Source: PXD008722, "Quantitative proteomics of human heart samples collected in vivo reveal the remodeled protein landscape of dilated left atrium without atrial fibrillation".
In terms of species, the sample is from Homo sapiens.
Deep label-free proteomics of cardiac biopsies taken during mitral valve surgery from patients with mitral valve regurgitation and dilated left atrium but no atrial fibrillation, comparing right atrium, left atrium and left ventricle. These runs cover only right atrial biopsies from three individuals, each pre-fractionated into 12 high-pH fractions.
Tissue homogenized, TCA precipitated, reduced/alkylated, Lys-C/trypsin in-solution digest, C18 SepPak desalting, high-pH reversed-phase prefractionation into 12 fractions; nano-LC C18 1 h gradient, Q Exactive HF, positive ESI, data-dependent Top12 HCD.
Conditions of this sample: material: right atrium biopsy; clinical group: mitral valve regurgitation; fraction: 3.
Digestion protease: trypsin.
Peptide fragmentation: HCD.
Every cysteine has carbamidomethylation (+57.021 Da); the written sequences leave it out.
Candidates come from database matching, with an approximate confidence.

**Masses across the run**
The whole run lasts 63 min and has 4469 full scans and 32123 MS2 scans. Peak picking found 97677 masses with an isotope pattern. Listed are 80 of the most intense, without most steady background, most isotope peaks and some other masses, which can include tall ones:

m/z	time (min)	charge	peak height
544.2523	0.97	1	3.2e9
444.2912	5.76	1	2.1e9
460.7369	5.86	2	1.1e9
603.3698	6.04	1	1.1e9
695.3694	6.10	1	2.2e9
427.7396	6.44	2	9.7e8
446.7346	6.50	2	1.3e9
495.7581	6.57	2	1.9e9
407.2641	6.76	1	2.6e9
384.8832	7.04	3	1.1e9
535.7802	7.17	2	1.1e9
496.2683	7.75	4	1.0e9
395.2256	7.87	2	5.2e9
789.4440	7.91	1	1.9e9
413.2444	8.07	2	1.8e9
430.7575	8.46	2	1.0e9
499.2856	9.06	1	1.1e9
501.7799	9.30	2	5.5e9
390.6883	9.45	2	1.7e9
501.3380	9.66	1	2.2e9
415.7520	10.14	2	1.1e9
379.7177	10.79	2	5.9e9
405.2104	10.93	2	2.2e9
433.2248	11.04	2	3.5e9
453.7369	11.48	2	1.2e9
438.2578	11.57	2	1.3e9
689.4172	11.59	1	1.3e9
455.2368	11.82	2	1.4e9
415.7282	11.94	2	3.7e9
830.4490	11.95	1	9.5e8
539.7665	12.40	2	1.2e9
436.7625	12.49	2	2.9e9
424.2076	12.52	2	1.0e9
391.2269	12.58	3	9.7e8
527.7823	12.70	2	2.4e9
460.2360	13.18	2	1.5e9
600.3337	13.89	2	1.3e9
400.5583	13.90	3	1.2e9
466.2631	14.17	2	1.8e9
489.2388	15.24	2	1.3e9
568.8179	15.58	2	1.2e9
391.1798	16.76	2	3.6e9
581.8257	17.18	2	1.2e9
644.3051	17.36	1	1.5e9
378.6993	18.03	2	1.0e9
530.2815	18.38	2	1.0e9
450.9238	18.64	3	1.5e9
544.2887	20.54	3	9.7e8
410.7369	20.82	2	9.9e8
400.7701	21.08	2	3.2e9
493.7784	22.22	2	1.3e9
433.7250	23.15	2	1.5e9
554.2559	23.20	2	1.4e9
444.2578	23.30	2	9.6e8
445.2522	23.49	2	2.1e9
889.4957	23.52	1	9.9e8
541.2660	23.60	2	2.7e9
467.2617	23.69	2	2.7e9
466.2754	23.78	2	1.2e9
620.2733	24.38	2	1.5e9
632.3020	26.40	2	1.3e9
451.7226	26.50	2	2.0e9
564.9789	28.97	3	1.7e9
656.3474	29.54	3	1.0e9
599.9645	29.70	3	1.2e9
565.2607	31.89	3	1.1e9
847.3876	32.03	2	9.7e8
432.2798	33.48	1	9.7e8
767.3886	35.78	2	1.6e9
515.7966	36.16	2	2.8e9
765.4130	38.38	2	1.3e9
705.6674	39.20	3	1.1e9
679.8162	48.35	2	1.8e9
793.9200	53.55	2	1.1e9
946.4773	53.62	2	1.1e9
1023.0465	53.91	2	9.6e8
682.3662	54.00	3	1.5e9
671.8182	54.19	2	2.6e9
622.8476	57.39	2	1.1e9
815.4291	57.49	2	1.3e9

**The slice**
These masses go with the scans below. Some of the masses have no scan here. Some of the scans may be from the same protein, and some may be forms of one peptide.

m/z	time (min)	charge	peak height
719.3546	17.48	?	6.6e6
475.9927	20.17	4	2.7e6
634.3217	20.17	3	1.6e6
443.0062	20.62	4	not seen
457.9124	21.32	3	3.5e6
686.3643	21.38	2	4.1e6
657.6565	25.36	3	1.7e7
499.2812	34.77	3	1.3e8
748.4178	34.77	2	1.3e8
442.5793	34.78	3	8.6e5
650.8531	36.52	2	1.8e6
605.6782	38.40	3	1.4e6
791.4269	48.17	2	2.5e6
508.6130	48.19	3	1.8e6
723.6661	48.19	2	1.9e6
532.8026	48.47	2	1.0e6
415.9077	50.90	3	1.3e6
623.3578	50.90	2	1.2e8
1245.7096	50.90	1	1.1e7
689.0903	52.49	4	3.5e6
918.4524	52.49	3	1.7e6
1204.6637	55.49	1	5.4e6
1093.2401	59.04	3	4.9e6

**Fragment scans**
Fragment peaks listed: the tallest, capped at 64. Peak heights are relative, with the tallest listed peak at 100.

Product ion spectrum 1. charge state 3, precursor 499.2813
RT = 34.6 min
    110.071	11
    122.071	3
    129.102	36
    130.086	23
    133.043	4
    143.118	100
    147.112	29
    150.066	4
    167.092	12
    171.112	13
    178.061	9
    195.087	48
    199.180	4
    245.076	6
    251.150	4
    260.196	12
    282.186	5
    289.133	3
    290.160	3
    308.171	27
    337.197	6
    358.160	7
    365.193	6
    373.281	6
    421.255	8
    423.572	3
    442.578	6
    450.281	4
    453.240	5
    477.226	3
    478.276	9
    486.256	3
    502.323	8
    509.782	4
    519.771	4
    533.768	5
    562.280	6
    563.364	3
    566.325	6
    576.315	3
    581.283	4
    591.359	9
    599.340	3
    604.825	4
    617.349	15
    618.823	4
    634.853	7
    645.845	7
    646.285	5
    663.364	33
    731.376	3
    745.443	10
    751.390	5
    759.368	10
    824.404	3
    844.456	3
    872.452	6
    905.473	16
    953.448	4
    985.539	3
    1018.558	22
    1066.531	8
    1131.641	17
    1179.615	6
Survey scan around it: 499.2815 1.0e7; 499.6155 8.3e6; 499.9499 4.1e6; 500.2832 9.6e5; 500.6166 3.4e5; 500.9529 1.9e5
Matched peaks: 147.112 y1+ +K | 260.196 y2+ +L | 373.281 y3+ +L | 502.323 y4+ +E | 617.349 y5+ +D | 745.443 y6+ +K | 905.473 y7+ +C | 453.240 y7++ | 1018.558 y8+ +L | 509.782 y8++ | 1131.641 y9+ +L | 566.325 y9++ | 634.853 y10++ +H | 423.572 y10+++ | 663.364 y11++ +G | 442.578 y11+++ | 171.112 b2+ +GI | 365.193 b4+ +GH | 478.276 b5+ +L | 591.359 b6+ +L | 751.390 b7+ +C | 562.280 b10++ +KDE | 618.823 b11++ +L | 129.102 y1-H2O+ | 130.086 y1-NH3+ | 599.340 y5-H2O+ | 143.118 a2+ | 337.197 a4+ | 450.281 a5+ | 563.364 a6+ | 167.092 internal GH-CO | 195.087 internal GH | 245.076 internal DE | 251.150 internal HL | 289.133 internal CK | 308.171 internal IGH | 358.160 internal DEL | 421.255 internal IGHL | 486.256 internal KDEL | 110.071 imm. H | 133.043 imm. C(cam)
Top hit: GIGHLLCKDELLK - 99%
From: D-glutamate cyclase, mitochondrial (DGLUCY, Q7Z3D6)

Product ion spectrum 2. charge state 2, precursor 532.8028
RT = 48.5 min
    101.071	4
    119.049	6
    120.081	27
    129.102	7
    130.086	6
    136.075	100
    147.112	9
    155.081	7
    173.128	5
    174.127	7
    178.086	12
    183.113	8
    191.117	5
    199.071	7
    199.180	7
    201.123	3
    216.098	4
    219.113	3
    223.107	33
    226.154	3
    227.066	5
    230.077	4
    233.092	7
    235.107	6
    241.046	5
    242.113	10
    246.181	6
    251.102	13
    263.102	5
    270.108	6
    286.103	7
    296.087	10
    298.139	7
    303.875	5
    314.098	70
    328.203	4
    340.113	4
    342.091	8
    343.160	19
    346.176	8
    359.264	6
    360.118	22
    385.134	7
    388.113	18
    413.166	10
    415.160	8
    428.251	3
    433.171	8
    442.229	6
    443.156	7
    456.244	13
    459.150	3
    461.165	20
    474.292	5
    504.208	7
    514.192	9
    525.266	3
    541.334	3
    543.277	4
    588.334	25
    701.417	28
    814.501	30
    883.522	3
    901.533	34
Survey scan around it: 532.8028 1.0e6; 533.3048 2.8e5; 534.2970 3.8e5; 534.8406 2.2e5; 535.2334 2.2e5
Matched peaks: 147.112 y1+ +K | 246.181 y2+ +V | 359.264 y3+ +L | 474.292 y4+ +D | 588.334 y5+ +N | 701.417 y6+ +I | 814.501 y7+ +L | 901.533 y8+ +S | 251.102 b2+ +YS | 129.102 y1-H2O+ | 130.086 y1-NH3+ | 883.522 y8-H2O+ | 233.092 b2-H2O+ | 346.176 b3-H2O+ | 223.107 a2+ | 173.128 internal SL-CO | 183.113 internal SL-H2O | 201.123 internal SL | 230.077 internal ND | 343.160 internal IND | 428.251 internal SLIN | 442.229 internal NDLV | 456.244 internal LIND | 136.075 imm. Y
Top hit: YSLINDLVK - 99%
From: Atrial natriuretic peptide receptor 2 (NPR2, P20594)

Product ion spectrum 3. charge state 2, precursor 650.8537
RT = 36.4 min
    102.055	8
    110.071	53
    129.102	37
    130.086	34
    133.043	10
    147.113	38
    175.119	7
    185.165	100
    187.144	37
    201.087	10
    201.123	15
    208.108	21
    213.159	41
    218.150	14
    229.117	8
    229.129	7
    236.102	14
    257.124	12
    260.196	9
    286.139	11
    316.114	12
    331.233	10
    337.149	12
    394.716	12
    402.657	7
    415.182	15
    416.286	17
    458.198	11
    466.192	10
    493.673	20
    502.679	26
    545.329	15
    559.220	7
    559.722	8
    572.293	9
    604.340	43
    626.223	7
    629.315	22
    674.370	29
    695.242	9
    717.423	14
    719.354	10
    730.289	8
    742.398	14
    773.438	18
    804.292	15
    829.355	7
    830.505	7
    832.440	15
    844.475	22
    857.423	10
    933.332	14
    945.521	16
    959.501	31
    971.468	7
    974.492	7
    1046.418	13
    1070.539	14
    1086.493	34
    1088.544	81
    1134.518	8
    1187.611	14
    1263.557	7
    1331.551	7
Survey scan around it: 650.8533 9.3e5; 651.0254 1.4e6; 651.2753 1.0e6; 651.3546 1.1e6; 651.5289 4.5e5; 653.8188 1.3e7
Matched peaks: 147.113 y1+ +K | 260.196 y2+ +L | 416.286 y4+ +GV | 545.329 y5+ +Q[Deamidated] | 674.370 y6+ +E | 773.438 y7+ +V | 844.475 y8+ +A | 959.501 y9+ +D | 1088.544 y10+ +E | 1187.611 y11+ +V | 213.159 b2+ +IV | 129.102 y1-H2O+ | 130.086 y1-NH3+ | 1070.539 y10-H2O+ | 185.165 a2+ | 286.139 internal DAV | 316.114 internal EDA | 415.182 internal VEDA | 102.055 imm. E
Top hit: IVEDAVEQ[Deamidated]GVLK - 99%
From: D-glutamate cyclase, mitochondrial (DGLUCY, Q7Z3D6)

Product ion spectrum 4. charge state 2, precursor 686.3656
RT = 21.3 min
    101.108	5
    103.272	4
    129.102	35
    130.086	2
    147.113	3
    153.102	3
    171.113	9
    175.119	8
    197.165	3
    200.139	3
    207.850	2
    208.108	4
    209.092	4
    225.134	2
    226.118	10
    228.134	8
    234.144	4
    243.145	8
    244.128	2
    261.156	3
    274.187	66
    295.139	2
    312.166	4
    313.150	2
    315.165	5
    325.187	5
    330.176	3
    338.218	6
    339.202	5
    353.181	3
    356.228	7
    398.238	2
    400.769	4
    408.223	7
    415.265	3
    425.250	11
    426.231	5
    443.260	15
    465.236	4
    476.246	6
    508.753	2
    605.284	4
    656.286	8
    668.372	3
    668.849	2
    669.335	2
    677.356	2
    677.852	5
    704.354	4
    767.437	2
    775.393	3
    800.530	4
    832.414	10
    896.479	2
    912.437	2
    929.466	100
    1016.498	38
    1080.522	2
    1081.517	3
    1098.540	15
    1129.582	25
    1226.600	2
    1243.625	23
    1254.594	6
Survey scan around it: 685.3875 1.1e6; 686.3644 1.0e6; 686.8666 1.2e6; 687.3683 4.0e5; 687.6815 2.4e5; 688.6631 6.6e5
Matched peaks: 175.119 y1+ +R | 274.187 y2+ +V | 476.246 y4+ +SD | 605.284 y5+ +E | 704.354 y6+ +V | 775.393 y7+ +A | 832.414 y8+ +G | 929.466 y9+ +P | 465.236 y9++ | 1016.498 y10+ +S | 508.753 y10++ | 1129.582 y11+ +L | 1243.625 y12+ +N | 243.145 b2+ +KN | 356.228 b3+ +L | 443.260 b4+ +S | 668.372 b7+ +PGA | 767.437 b8+ +V | 896.479 b9+ +E | 1098.540 b11+ +SD | 912.437 y9-NH3+ | 1226.600 y12-NH3+ | 225.134 b2-H2O+ | 226.118 b2-NH3+ | 338.218 b3-H2O+ | 339.202 b3-NH3+ | 425.250 b4-H2O+ | 426.231 b4-NH3+ | 1080.522 b11-H2O+ | 1081.517 b11-NH3+ | 101.108 a1+ | 415.265 a4+ | 677.356 precursor-H2O++ | 677.852 precursor-NH3++ | 171.113 internal AV | 200.139 internal NL-CO | 228.134 internal NL | 313.150 internal SPGA | 315.165 internal NLS | 325.187 internal PGAV
Top hit: KNLSPGAVESDVR - 99%
From: Coatomer subunit alpha (COPA, P53621)

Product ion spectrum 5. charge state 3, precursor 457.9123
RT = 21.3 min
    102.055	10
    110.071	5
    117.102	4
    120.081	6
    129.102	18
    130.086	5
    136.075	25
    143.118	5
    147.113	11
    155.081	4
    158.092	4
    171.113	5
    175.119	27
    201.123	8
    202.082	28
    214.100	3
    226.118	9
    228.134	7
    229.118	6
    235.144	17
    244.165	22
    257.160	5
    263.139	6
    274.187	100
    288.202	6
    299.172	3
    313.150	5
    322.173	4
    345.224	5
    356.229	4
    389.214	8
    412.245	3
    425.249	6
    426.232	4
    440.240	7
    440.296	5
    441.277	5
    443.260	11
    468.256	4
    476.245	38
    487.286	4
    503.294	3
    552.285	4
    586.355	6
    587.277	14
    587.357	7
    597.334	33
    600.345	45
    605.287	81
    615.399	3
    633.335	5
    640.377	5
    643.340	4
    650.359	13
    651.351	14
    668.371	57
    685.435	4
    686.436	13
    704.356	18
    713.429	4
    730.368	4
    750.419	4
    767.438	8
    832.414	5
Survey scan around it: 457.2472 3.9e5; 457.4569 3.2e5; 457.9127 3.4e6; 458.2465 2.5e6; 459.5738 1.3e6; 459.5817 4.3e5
The same neutral mass as scan 4, at another charge and at about the same time. The peaks in common include that scan's b7+, b8+, y1+, y2+, y4+, y5+, y6+ and y8+.
Matched peaks: 175.119 y1+ +R | 274.187 y2+ +V | 389.214 y3+ +D | 476.245 y4+ +S | 605.287 y5+ +E | 704.356 y6+ +V | 832.414 y8+ +GA | 356.229 b3+ +KNL | 443.260 b4+ +S | 597.334 b6+ +PG | 299.172 b6++ | 668.371 b7+ +A | 767.438 b8+ +V | 158.092 y1-NH3+ | 257.160 y2-NH3+ | 587.277 y5-H2O+ | 226.118 b2-NH3+ | 425.249 b4-H2O+ | 426.232 b4-NH3+ | 650.359 b7-H2O+ | 651.351 b7-NH3+ | 750.419 b8-NH3+ | 640.377 a7+ | 143.118 internal AV-CO | 155.081 internal PG | 171.113 internal AV | 201.123 internal LS | 228.134 internal NL | 229.118 internal VE | 313.150 internal SPGA | 102.055 imm. E
Top hit: KNLSPGAVESDVR - 99%
From: Coatomer subunit alpha (COPA, P53621)

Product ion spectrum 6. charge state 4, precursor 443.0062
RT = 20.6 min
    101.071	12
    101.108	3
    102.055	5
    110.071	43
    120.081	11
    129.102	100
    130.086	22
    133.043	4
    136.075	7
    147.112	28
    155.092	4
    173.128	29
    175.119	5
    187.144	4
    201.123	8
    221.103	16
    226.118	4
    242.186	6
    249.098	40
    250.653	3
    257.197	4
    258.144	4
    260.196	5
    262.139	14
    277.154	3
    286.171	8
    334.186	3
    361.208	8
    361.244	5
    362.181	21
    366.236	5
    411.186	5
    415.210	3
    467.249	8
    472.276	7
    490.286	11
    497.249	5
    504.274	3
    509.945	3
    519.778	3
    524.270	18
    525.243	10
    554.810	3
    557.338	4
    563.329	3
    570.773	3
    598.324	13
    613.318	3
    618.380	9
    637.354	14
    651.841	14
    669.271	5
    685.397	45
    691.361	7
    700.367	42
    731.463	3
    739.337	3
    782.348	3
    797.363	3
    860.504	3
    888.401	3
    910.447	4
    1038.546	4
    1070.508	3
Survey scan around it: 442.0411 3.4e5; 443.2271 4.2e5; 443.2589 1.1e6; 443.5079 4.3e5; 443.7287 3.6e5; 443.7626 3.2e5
Matched peaks: 147.112 y1+ +K | 260.196 y2+ +I | 361.244 y3+ +T | 490.286 y4+ +E | 618.380 y5+ +K | 731.463 y6+ +L | 366.236 y6++ | 860.504 y7+ +E | 651.841 y11++ | 700.367 y12++ +P | 467.249 y12+++ | 509.945 y13+++ +K | 242.186 b2+ +LK | 1038.546 b9+ | 519.778 b9++ | 129.102 y1-H2O+ | 130.086 y1-NH3+ | 472.276 y4-H2O+ | 691.361 y12-H2O++ | 411.186 internal PPTD | 669.271 internal PPTDEE | 101.108 imm. K | 102.055 imm. E
Top hit: LKKPPTDEELKETIK - 99%
From: Protein DEK (DEK, P35659)

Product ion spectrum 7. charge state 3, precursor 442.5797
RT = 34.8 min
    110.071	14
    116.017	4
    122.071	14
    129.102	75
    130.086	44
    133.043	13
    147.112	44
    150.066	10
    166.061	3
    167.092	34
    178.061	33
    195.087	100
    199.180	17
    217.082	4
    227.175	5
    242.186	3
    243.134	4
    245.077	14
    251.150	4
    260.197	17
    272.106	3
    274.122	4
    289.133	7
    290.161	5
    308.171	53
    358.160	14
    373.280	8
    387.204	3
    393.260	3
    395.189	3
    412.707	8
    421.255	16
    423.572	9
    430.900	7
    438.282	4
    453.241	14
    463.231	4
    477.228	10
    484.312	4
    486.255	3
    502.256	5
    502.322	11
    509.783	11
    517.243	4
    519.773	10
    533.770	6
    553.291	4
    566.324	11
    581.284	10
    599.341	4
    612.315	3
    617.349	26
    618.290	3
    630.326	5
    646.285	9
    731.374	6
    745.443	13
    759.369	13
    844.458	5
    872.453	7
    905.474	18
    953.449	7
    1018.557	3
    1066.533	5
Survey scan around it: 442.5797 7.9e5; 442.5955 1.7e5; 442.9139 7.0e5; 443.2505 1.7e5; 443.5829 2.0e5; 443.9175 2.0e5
Against scan 1, this peptide measures about 170.10 Da lighter. The two peak together, so the shorter may have broken off the longer in the ion source. Shared peaks include scan 1's y5+, y6+, y7+, y7++, y8+, y8++, y9++ and y10+++. Shifted by that mass, divided by the ion's charge: scan 1's b4+ to 195.087 (b2+ here), b5+ to 308.171 (b3+ here), b6+ to 421.255 (b4+ here), b7+ to 581.284 (b5+ here), b10++ to 477.228 (b8++ here).
Matched peaks: 147.112 y1+ +K | 260.197 y2+ +L | 373.280 y3+ +L | 502.322 y4+ +E | 617.349 y5+ +D | 745.443 y6+ +K | 905.474 y7+ +C | 453.241 y7++ | 1018.557 y8+ +L | 509.783 y8++ | 566.324 y9++ +L | 423.572 y10+++ +H | 195.087 b2+ +GH | 308.171 b3+ +L | 421.255 b4+ +L | 581.284 b5+ +C | 412.707 b7++ +KD | 953.449 b8+ +E | 477.228 b8++ | 1066.533 b9+ +L | 533.770 b9++ | 129.102 y1-H2O+ | 130.086 y1-NH3+ | 242.186 y2-H2O+ | 484.312 y4-H2O+ | 599.341 y5-H2O+ | 290.161 b3-H2O+ | 167.092 a2+ | 393.260 a4+ | 553.291 a5+ | 199.180 internal LL-CO | 217.082 internal DE-CO | 227.175 internal LL | 243.134 internal EL | 245.077 internal DE | 251.150 internal HL | 274.122 internal LC | 289.133 internal CK | 358.160 internal DEL | 387.204 internal LLC | 486.255 internal KDEL | 517.243 internal LCKD | 110.071 imm. H | 133.043 imm. C(cam)
Top hit: GHLLCKDELLK - 99%
From: D-glutamate cyclase, mitochondrial (DGLUCY, Q7Z3D6)

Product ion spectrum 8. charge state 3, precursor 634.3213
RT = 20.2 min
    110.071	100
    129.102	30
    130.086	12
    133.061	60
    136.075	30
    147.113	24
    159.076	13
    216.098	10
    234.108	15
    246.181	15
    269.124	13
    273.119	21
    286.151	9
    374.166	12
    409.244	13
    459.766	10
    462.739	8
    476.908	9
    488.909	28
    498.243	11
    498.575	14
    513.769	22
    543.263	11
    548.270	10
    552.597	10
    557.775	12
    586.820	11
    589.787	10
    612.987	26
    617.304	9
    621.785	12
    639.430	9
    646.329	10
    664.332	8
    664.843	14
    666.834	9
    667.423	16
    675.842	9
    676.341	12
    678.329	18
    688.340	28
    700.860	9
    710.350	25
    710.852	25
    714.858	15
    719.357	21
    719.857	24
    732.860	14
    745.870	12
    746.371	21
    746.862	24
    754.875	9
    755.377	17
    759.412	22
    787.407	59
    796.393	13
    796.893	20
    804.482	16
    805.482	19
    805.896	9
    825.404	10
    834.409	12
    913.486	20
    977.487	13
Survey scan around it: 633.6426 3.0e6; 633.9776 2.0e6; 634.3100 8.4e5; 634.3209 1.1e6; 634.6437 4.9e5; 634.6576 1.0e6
Matched peaks: 147.113 y1+ +K | 246.181 y2+ +V | 409.244 y3+ +Y | 977.487 y8+ | 557.775 y9++ +H | 286.151 b2+ +ER | 617.304 b5+ +PAY | 688.340 b6+ +A | 787.407 b7+ +V | 462.739 b8++ +H | 548.270 b10++ +GN | 621.785 b11++ +M[Oxidation] | 678.329 b12++ +L | 746.862 b13++ +H | 129.102 y1-H2O+ | 130.086 y1-NH3+ | 913.486 y8-CH4SO+ | 269.124 b2-NH3+ | 759.412 a7+ | 612.987 precursor-CH4SO+++ | 110.071 imm. H | 136.075 imm. Y
Top hit: ERPAYAVHGNM[Oxidation]LHYVK - 99%
From: Coatomer subunit alpha (COPA, P53621)

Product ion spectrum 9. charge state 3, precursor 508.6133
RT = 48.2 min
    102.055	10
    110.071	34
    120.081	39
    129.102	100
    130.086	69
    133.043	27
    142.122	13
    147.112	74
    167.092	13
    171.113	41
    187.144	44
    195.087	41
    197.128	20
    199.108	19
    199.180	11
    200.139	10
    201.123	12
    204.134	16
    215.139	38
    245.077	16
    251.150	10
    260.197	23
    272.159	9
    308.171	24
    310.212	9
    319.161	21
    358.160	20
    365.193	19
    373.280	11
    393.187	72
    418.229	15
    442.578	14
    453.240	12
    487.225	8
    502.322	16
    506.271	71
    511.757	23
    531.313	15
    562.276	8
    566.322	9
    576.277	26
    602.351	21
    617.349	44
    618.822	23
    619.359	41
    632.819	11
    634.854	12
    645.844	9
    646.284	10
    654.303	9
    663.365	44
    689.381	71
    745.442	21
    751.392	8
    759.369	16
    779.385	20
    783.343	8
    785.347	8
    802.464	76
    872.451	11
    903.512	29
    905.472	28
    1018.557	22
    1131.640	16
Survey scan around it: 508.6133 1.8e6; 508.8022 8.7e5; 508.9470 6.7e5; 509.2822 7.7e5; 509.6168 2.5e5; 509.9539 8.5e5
Compared with scan 1, the neutral mass is about 28.00 Da heavier. Shared peaks include scan 1's y7+, y7++, y8+, y9+, y9++, y10++, y11++ and y11+++. Moved by the same mass: that scan's b2+ to 199.108, b4+ to 393.187, b5+ to 506.271, b6+ to 619.359, b7+ to 779.385.
Matched peaks: 147.112 y1+ +K | 260.197 y2+ +L | 373.280 y3+ +L | 187.144 y3++ | 502.322 y4+ +E | 617.349 y5+ +D | 745.442 y6+ +K | 905.472 y7+ +C | 453.240 y7++ | 1018.557 y8+ +L | 1131.640 y9+ +L | 566.322 y9++ | 634.854 y10++ +H | 663.365 y11++ +G | 442.578 y11+++ | 199.108 b2+ +[Formyl]-GI | 393.187 b4+ +GH | 506.271 b5+ +L | 619.359 b6+ +L | 779.385 b7+ +C | 511.757 b9++ +KD | 576.277 b10++ +E | 632.819 b11++ +L | 129.102 y1-H2O+ | 130.086 y1-NH3+ | 171.113 a2+ | 365.193 a4+ | 751.392 a7+ | 167.092 internal GH-CO | 195.087 internal GH | 245.077 internal DE | 251.150 internal HL | 308.171 internal IGH | 358.160 internal DEL | 102.055 imm. E | 110.071 imm. H | 133.043 imm. C(cam)
Top hit: [Formyl]-GIGHLLCKDELLK - 85%; other - 15%
From: D-glutamate cyclase, mitochondrial (DGLUCY, Q7Z3D6)

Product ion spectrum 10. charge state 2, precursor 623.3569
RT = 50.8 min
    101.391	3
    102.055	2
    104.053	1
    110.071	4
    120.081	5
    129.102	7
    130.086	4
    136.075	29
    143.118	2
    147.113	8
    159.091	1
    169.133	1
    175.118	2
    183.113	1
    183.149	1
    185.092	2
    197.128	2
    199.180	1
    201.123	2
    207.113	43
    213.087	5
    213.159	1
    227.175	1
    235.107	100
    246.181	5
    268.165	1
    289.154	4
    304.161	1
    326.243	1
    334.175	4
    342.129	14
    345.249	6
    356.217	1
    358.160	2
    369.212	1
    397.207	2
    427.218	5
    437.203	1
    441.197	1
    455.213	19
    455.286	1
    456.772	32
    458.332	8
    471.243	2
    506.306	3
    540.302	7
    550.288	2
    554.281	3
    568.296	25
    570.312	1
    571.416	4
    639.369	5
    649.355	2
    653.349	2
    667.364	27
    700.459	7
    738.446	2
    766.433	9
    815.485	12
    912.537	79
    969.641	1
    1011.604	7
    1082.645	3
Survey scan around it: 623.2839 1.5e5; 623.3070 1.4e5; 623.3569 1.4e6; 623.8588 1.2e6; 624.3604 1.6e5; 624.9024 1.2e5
Matched peaks: 147.113 y1+ +K | 246.181 y2+ +V | 345.249 y3+ +V | 458.332 y4+ +L | 571.416 y5+ +I | 700.459 y6+ +E | 815.485 y7+ +D | 912.537 y8+ +P | 456.772 y8++ | 1011.604 y9+ +V | 506.306 y9++ | 1082.645 y10+ +A | 235.107 b2+ +YA | 334.175 b3+ +V | 129.102 y1-H2O+ | 130.086 y1-NH3+ | 207.113 a2+ | 169.133 internal VP-CO | 185.092 internal PD-CO | 197.128 internal VP | 199.180 internal IL-CO | 213.087 internal PD | 213.159 internal LV | 227.175 internal IL | 268.165 internal AVP | 326.243 internal ILV | 342.129 internal PDE | 356.217 internal EIL | 358.160 internal DEI | 441.197 internal VPDE | 455.213 internal PDEI | 455.286 internal EILV | 471.243 internal DEIL | 568.296 internal PDEIL | 667.364 internal PDEILV | 102.055 imm. E | 136.075 imm. Y
Top hit: YAVPDEILVVK - 99%
From: Acetyl-coenzyme A synthetase 2-like, mitochondrial (ACSS1, Q9NUB1)

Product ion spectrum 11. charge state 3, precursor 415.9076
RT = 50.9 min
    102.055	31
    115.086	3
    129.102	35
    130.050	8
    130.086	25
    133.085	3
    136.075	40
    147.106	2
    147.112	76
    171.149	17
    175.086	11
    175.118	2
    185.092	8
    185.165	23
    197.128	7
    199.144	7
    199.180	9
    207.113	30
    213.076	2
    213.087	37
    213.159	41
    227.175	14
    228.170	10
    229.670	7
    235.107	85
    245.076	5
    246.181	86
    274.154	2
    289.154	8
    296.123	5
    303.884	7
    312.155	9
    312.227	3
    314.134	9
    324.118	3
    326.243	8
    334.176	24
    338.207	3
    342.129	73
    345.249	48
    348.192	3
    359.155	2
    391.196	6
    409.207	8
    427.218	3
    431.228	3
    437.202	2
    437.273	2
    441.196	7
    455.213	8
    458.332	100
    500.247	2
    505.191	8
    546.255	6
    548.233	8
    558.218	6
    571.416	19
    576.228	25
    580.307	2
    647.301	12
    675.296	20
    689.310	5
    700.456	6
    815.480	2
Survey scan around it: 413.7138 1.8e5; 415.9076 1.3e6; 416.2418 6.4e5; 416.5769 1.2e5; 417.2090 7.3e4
The same neutral mass as scan 10, in a different charge state and at about the same time. The peaks in common include scan 10's b3+, y1+, y2+, y3+, y4+, y5+, y6+ and y7+.
Matched peaks: 147.112 y1+ +K | 246.181 y2+ +V | 345.249 y3+ +V | 458.332 y4+ +L | 229.670 y4++ | 571.416 y5+ +I | 700.456 y6+ +E | 815.480 y7+ +D | 235.107 b2+ +YA | 334.176 b3+ +V | 431.228 b4+ +P | 546.255 b5+ +D | 675.296 b6+ +E | 129.102 y1-H2O+ | 130.086 y1-NH3+ | 228.170 y2-H2O+ | 207.113 a2+ | 647.301 a6+ | 171.149 internal VV-CO | 185.092 internal PD-CO | 185.165 internal LV-CO | 197.128 internal VP | 199.144 internal VV | 199.180 internal IL-CO | 213.087 internal PD | 213.159 internal LV | 227.175 internal IL | 245.076 internal DE | 312.155 internal VPD | 312.227 internal LVV | 324.118 internal PDE-H2O | 326.243 internal ILV | 342.129 internal PDE | 441.196 internal VPDE | 455.213 internal PDEI | 102.055 imm. E | 136.075 imm. Y
Top hit: YAVPDEILVVK - 99%
From: Acetyl-coenzyme A synthetase 2-like, mitochondrial (ACSS1, Q9NUB1)

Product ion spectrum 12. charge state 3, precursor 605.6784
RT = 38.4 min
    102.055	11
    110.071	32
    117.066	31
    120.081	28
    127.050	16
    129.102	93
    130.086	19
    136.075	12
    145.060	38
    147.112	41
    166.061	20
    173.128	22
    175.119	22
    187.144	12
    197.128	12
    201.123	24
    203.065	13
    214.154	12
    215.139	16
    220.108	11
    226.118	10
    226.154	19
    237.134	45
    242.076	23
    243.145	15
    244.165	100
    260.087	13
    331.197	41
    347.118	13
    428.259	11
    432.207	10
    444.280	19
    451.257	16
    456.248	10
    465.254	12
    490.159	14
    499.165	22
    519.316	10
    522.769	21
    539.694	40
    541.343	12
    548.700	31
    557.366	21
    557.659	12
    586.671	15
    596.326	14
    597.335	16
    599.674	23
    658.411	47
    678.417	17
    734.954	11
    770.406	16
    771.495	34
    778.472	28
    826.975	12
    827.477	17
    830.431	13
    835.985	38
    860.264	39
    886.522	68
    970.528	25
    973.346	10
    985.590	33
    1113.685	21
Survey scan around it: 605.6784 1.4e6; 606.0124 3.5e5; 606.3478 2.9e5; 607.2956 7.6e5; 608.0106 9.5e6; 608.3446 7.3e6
Matched peaks: 147.112 y1+ +K | 244.165 y2+ +P | 331.197 y3+ +S | 444.280 y4+ +L | 557.366 y5+ +L | 658.411 y6+ +T | 771.495 y7+ +L | 886.522 y8+ +D | 985.590 y9+ +V | 1113.685 y10+ +K | 678.417 y12++ +NK | 734.954 y13++ +L | 778.472 y14++ +S | 519.316 y14+++ | 835.985 y15++ +D | 557.659 y15+++ | 586.671 y16+++ +S | 145.060 b2+ +GS | 260.087 b3+ +D | 347.118 b4+ +S | 830.431 b8+ | 465.254 b9++ +V | 522.769 b10++ +D | 129.102 y1-H2O+ | 130.086 y1-NH3+ | 226.154 y2-H2O+ | 826.975 y15-H2O++ | 827.477 y15-NH3++ | 127.050 b2-H2O+ | 242.076 b3-H2O+ | 456.248 b9-H2O++ | 117.066 a2+ | 599.674 precursor-H2O+++ | 173.128 internal SL-CO | 187.144 internal LT-CO | 197.128 internal LT-H2O | 201.123 internal SL | 203.065 internal SD | 215.139 internal LT | 243.145 internal NK
Top hit: GSDSLNKKVDLTLLSPK - 99%
From: Isoform 4 of Microtubule-associated protein 4 (MAP4, P27816-4)

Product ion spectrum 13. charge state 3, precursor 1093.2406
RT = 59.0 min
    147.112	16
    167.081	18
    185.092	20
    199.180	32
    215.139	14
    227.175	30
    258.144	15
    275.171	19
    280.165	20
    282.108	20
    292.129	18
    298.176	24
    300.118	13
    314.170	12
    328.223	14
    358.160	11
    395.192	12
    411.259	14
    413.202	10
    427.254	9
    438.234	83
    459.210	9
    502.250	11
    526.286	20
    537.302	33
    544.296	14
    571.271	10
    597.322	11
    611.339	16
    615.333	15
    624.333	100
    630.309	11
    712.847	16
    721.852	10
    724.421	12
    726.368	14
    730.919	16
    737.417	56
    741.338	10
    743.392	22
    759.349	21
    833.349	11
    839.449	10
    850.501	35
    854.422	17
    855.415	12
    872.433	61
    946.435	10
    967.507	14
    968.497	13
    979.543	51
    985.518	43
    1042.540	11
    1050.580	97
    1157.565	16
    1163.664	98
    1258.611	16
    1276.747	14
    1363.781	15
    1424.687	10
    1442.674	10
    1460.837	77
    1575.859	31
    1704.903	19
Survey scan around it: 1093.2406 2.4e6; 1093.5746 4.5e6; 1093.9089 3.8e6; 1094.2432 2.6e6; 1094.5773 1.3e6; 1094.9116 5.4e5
Matched peaks: 147.112 y1+ +K | 275.171 y2+ +Q | 438.234 y3+ +Y | 537.302 y4+ +V | 624.333 y5+ +S | 737.417 y6+ +L | 850.501 y7+ +I | 979.543 y8+ +E | 1050.580 y9+ +A | 1163.664 y10+ +I | 1276.747 y11+ +I | 1363.781 y12+ +S | 1460.837 y13+ +P | 730.919 y13++ | 1575.859 y14+ +D | 1704.903 y15+ +E | 227.175 b2+ +II | 328.223 b3+ +T | 544.296 b5+ +SE | 615.333 b6+ +A | 743.392 b7+ +Q | 872.433 b8+ +E | 985.518 b9+ +L | 1042.540 b10+ +G | 1157.565 b11+ +D | 1258.611 b12+ +T | 258.144 y2-NH3+ | 526.286 b5-H2O+ | 597.322 b6-H2O+ | 726.368 b7-NH3+ | 854.422 b8-H2O+ | 855.415 b8-NH3+ | 967.507 b9-H2O+ | 968.497 b9-NH3+ | 199.180 a2+ | 167.081 internal PS-H2O | 185.092 internal PS | 215.139 internal IT | 280.165 internal PSI-H2O | 282.108 internal DPS-H2O | 292.129 internal YQ | 298.176 internal PSI | 300.118 internal DPS | 314.170 internal IAE | 358.160 internal LED | 411.259 internal PSII | 413.202 internal DPSI | 427.254 internal IIAE | 459.210 internal TLED | 611.339 internal PSIIAE
Top hit: IITSEAQELGDTTTLEDPSIIAEILSVYQK - 99%
From: Acetyl-coenzyme A synthetase 2-like, mitochondrial (ACSS1, Q9NUB1)

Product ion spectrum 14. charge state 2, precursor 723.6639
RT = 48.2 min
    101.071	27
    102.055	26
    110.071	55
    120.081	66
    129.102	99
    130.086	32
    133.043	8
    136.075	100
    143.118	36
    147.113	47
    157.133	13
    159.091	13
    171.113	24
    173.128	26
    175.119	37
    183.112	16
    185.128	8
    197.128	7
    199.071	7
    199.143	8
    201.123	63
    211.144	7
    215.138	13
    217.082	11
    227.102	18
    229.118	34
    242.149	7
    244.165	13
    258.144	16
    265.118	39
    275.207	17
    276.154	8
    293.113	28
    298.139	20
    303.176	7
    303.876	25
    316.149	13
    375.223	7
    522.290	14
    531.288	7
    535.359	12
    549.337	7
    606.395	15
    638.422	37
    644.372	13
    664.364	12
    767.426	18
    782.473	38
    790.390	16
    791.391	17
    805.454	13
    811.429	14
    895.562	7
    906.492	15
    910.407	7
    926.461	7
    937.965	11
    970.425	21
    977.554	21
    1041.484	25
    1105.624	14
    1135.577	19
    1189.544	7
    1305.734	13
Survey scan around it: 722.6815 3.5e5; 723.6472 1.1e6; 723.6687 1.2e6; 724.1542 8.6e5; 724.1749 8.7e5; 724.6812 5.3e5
Matched peaks: none
Top hit: no reliable match

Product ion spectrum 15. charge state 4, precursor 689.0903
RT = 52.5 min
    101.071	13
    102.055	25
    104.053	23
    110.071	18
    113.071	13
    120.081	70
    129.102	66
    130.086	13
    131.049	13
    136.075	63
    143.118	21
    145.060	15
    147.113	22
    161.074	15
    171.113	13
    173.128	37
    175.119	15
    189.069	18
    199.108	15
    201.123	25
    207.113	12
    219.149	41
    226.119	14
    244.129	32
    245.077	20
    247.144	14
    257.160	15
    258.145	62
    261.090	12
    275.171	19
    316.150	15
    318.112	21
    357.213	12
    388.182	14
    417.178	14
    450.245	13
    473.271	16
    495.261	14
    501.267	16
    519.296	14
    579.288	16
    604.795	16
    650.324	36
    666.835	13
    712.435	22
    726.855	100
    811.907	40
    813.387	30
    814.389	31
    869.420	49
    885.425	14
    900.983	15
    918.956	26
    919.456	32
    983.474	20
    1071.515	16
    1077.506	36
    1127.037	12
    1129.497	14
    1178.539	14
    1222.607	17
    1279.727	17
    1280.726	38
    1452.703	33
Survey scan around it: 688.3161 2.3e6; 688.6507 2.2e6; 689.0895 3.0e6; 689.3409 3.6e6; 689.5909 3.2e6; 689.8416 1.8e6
Matched peaks: 147.113 y1+ +K | 275.171 y2+ +Q | 519.296 y4+ +MI | 1071.515 y9+ | 604.795 y10++ +H | 1452.703 y12+ +PF | 726.855 y12++ | 811.907 y14++ +GL | 869.420 y15++ +D | 918.956 y16++ +V | 983.474 y17++ +E | 1077.506 y19++ +GM | 1127.037 y20++ +V | 145.060 b2+ +SG | 244.129 b3+ +V | 388.182 b5+ +SG | 501.267 b6+ +I | 129.102 y1-H2O+ | 130.086 y1-NH3+ | 257.160 y2-H2O+ | 258.145 y2-NH3+ | 226.119 b3-H2O+ | 473.271 a6+ | 143.118 internal GI-CO | 161.074 internal GM-CO | 171.113 internal GI | 189.069 internal GM | 261.090 internal ME | 318.112 internal GME | 357.213 internal VSGI | 417.178 internal VGME | 101.071 imm. Q | 102.055 imm. E | 104.053 imm. M | 110.071 imm. H | 120.081 imm. F | 919.456 y16++ M+1
Top hit: SGVSGIVGMEVDGLPFHNTHAEMIQK - 99%
From: D-glutamate cyclase, mitochondrial (DGLUCY, Q7Z3D6)

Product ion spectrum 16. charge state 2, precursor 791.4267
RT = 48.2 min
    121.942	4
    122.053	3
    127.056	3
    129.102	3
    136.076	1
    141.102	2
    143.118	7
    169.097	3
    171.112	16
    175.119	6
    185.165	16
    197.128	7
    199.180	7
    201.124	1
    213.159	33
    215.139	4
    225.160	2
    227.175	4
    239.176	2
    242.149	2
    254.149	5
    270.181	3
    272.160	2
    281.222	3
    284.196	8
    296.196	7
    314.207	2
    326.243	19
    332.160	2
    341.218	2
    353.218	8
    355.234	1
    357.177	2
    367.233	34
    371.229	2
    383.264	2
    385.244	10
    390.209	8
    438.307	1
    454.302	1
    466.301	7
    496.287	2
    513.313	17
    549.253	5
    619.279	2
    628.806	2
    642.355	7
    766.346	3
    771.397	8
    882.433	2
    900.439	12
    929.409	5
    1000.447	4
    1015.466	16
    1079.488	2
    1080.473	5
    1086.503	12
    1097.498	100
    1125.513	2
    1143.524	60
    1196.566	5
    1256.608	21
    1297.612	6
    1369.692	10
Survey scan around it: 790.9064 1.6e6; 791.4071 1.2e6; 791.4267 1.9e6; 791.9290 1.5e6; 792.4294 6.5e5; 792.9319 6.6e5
Matched peaks: 175.119 y1+ +R | 513.313 y4+ +PQL | 642.355 y5+ +E | 771.397 y6+ +E | 900.439 y7+ +E | 1015.466 y8+ +D | 1086.503 y9+ +A | 1143.524 y10+ +G | 1256.608 y11+ +L | 628.806 y11++ | 1369.692 y12+ +L | 213.159 b2+ +LV | 326.243 b3+ +L | 496.287 y4-NH3+ | 882.433 y7-H2O+ | 1125.513 y10-H2O+ | 185.165 a2+ | 143.118 internal LG-CO | 171.112 internal LG | 199.180 internal LL-CO | 227.175 internal LL | 242.149 internal QL | 284.196 internal LLG | 355.234 internal LLGA | 357.177 internal LGAD | 383.264 internal VLLG
Top hit: LVLLGADEEEPQLR - 99%
From: Thiamine-triphosphatase (THTPA, Q9BU02)

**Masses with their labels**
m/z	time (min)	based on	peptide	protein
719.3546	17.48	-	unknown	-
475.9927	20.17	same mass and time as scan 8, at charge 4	ERPAYAVHGNM[Oxidation]LHYVK	COPA
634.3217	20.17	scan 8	ERPAYAVHGNM[Oxidation]LHYVK	COPA
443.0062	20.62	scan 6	LKKPPTDEELKETIK	DEK
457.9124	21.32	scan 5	KNLSPGAVESDVR	COPA
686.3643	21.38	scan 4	KNLSPGAVESDVR	COPA
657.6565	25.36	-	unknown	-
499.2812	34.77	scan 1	GIGHLLCKDELLK	DGLUCY
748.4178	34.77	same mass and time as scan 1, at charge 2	GIGHLLCKDELLK	DGLUCY
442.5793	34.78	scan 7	GHLLCKDELLK	DGLUCY
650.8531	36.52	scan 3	IVEDAVEQ[Deamidated]GVLK	DGLUCY
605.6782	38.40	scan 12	GSDSLNKKVDLTLLSPK	MAP4
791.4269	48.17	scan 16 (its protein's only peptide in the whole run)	LVLLGADEEEPQLR	THTPA (rests on one peptide)
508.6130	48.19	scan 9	[Formyl]-GIGHLLCKDELLK	DGLUCY
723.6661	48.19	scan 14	unknown	-
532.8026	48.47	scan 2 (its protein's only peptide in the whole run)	YSLINDLVK	NPR2 (rests on one peptide)
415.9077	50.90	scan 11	YAVPDEILVVK	ACSS1
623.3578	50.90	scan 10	YAVPDEILVVK	ACSS1
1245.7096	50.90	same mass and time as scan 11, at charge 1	YAVPDEILVVK	ACSS1
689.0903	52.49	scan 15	SGVSGIVGMEVDGLPFHNTHAEMIQK	DGLUCY
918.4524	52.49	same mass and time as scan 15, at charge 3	SGVSGIVGMEVDGLPFHNTHAEMIQK	DGLUCY
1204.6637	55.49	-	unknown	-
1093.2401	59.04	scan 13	IITSEAQELGDTTTLEDPSIIAEILSVYQK	ACSS1

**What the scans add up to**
- Scans 1, 3, 7, 9 and 15: 4 peptides of D-glutamate cyclase, mitochondrial (DGLUCY, Q7Z3D6). These scans cover residues 310-322, 386-397 and 582-607 of its 616 residues.
- Scans 4, 5 and 8: 2 peptides of Coatomer subunit alpha (COPA, P53621). These scans cover residues 170-182 and 322-337 of its 1224 residues.
- Scans 10, 11 and 13: 2 peptides of Acetyl-coenzyme A synthetase 2-like, mitochondrial (ACSS1, Q9NUB1). These scans cover residues 623-633 and 651-680 of its 689 residues.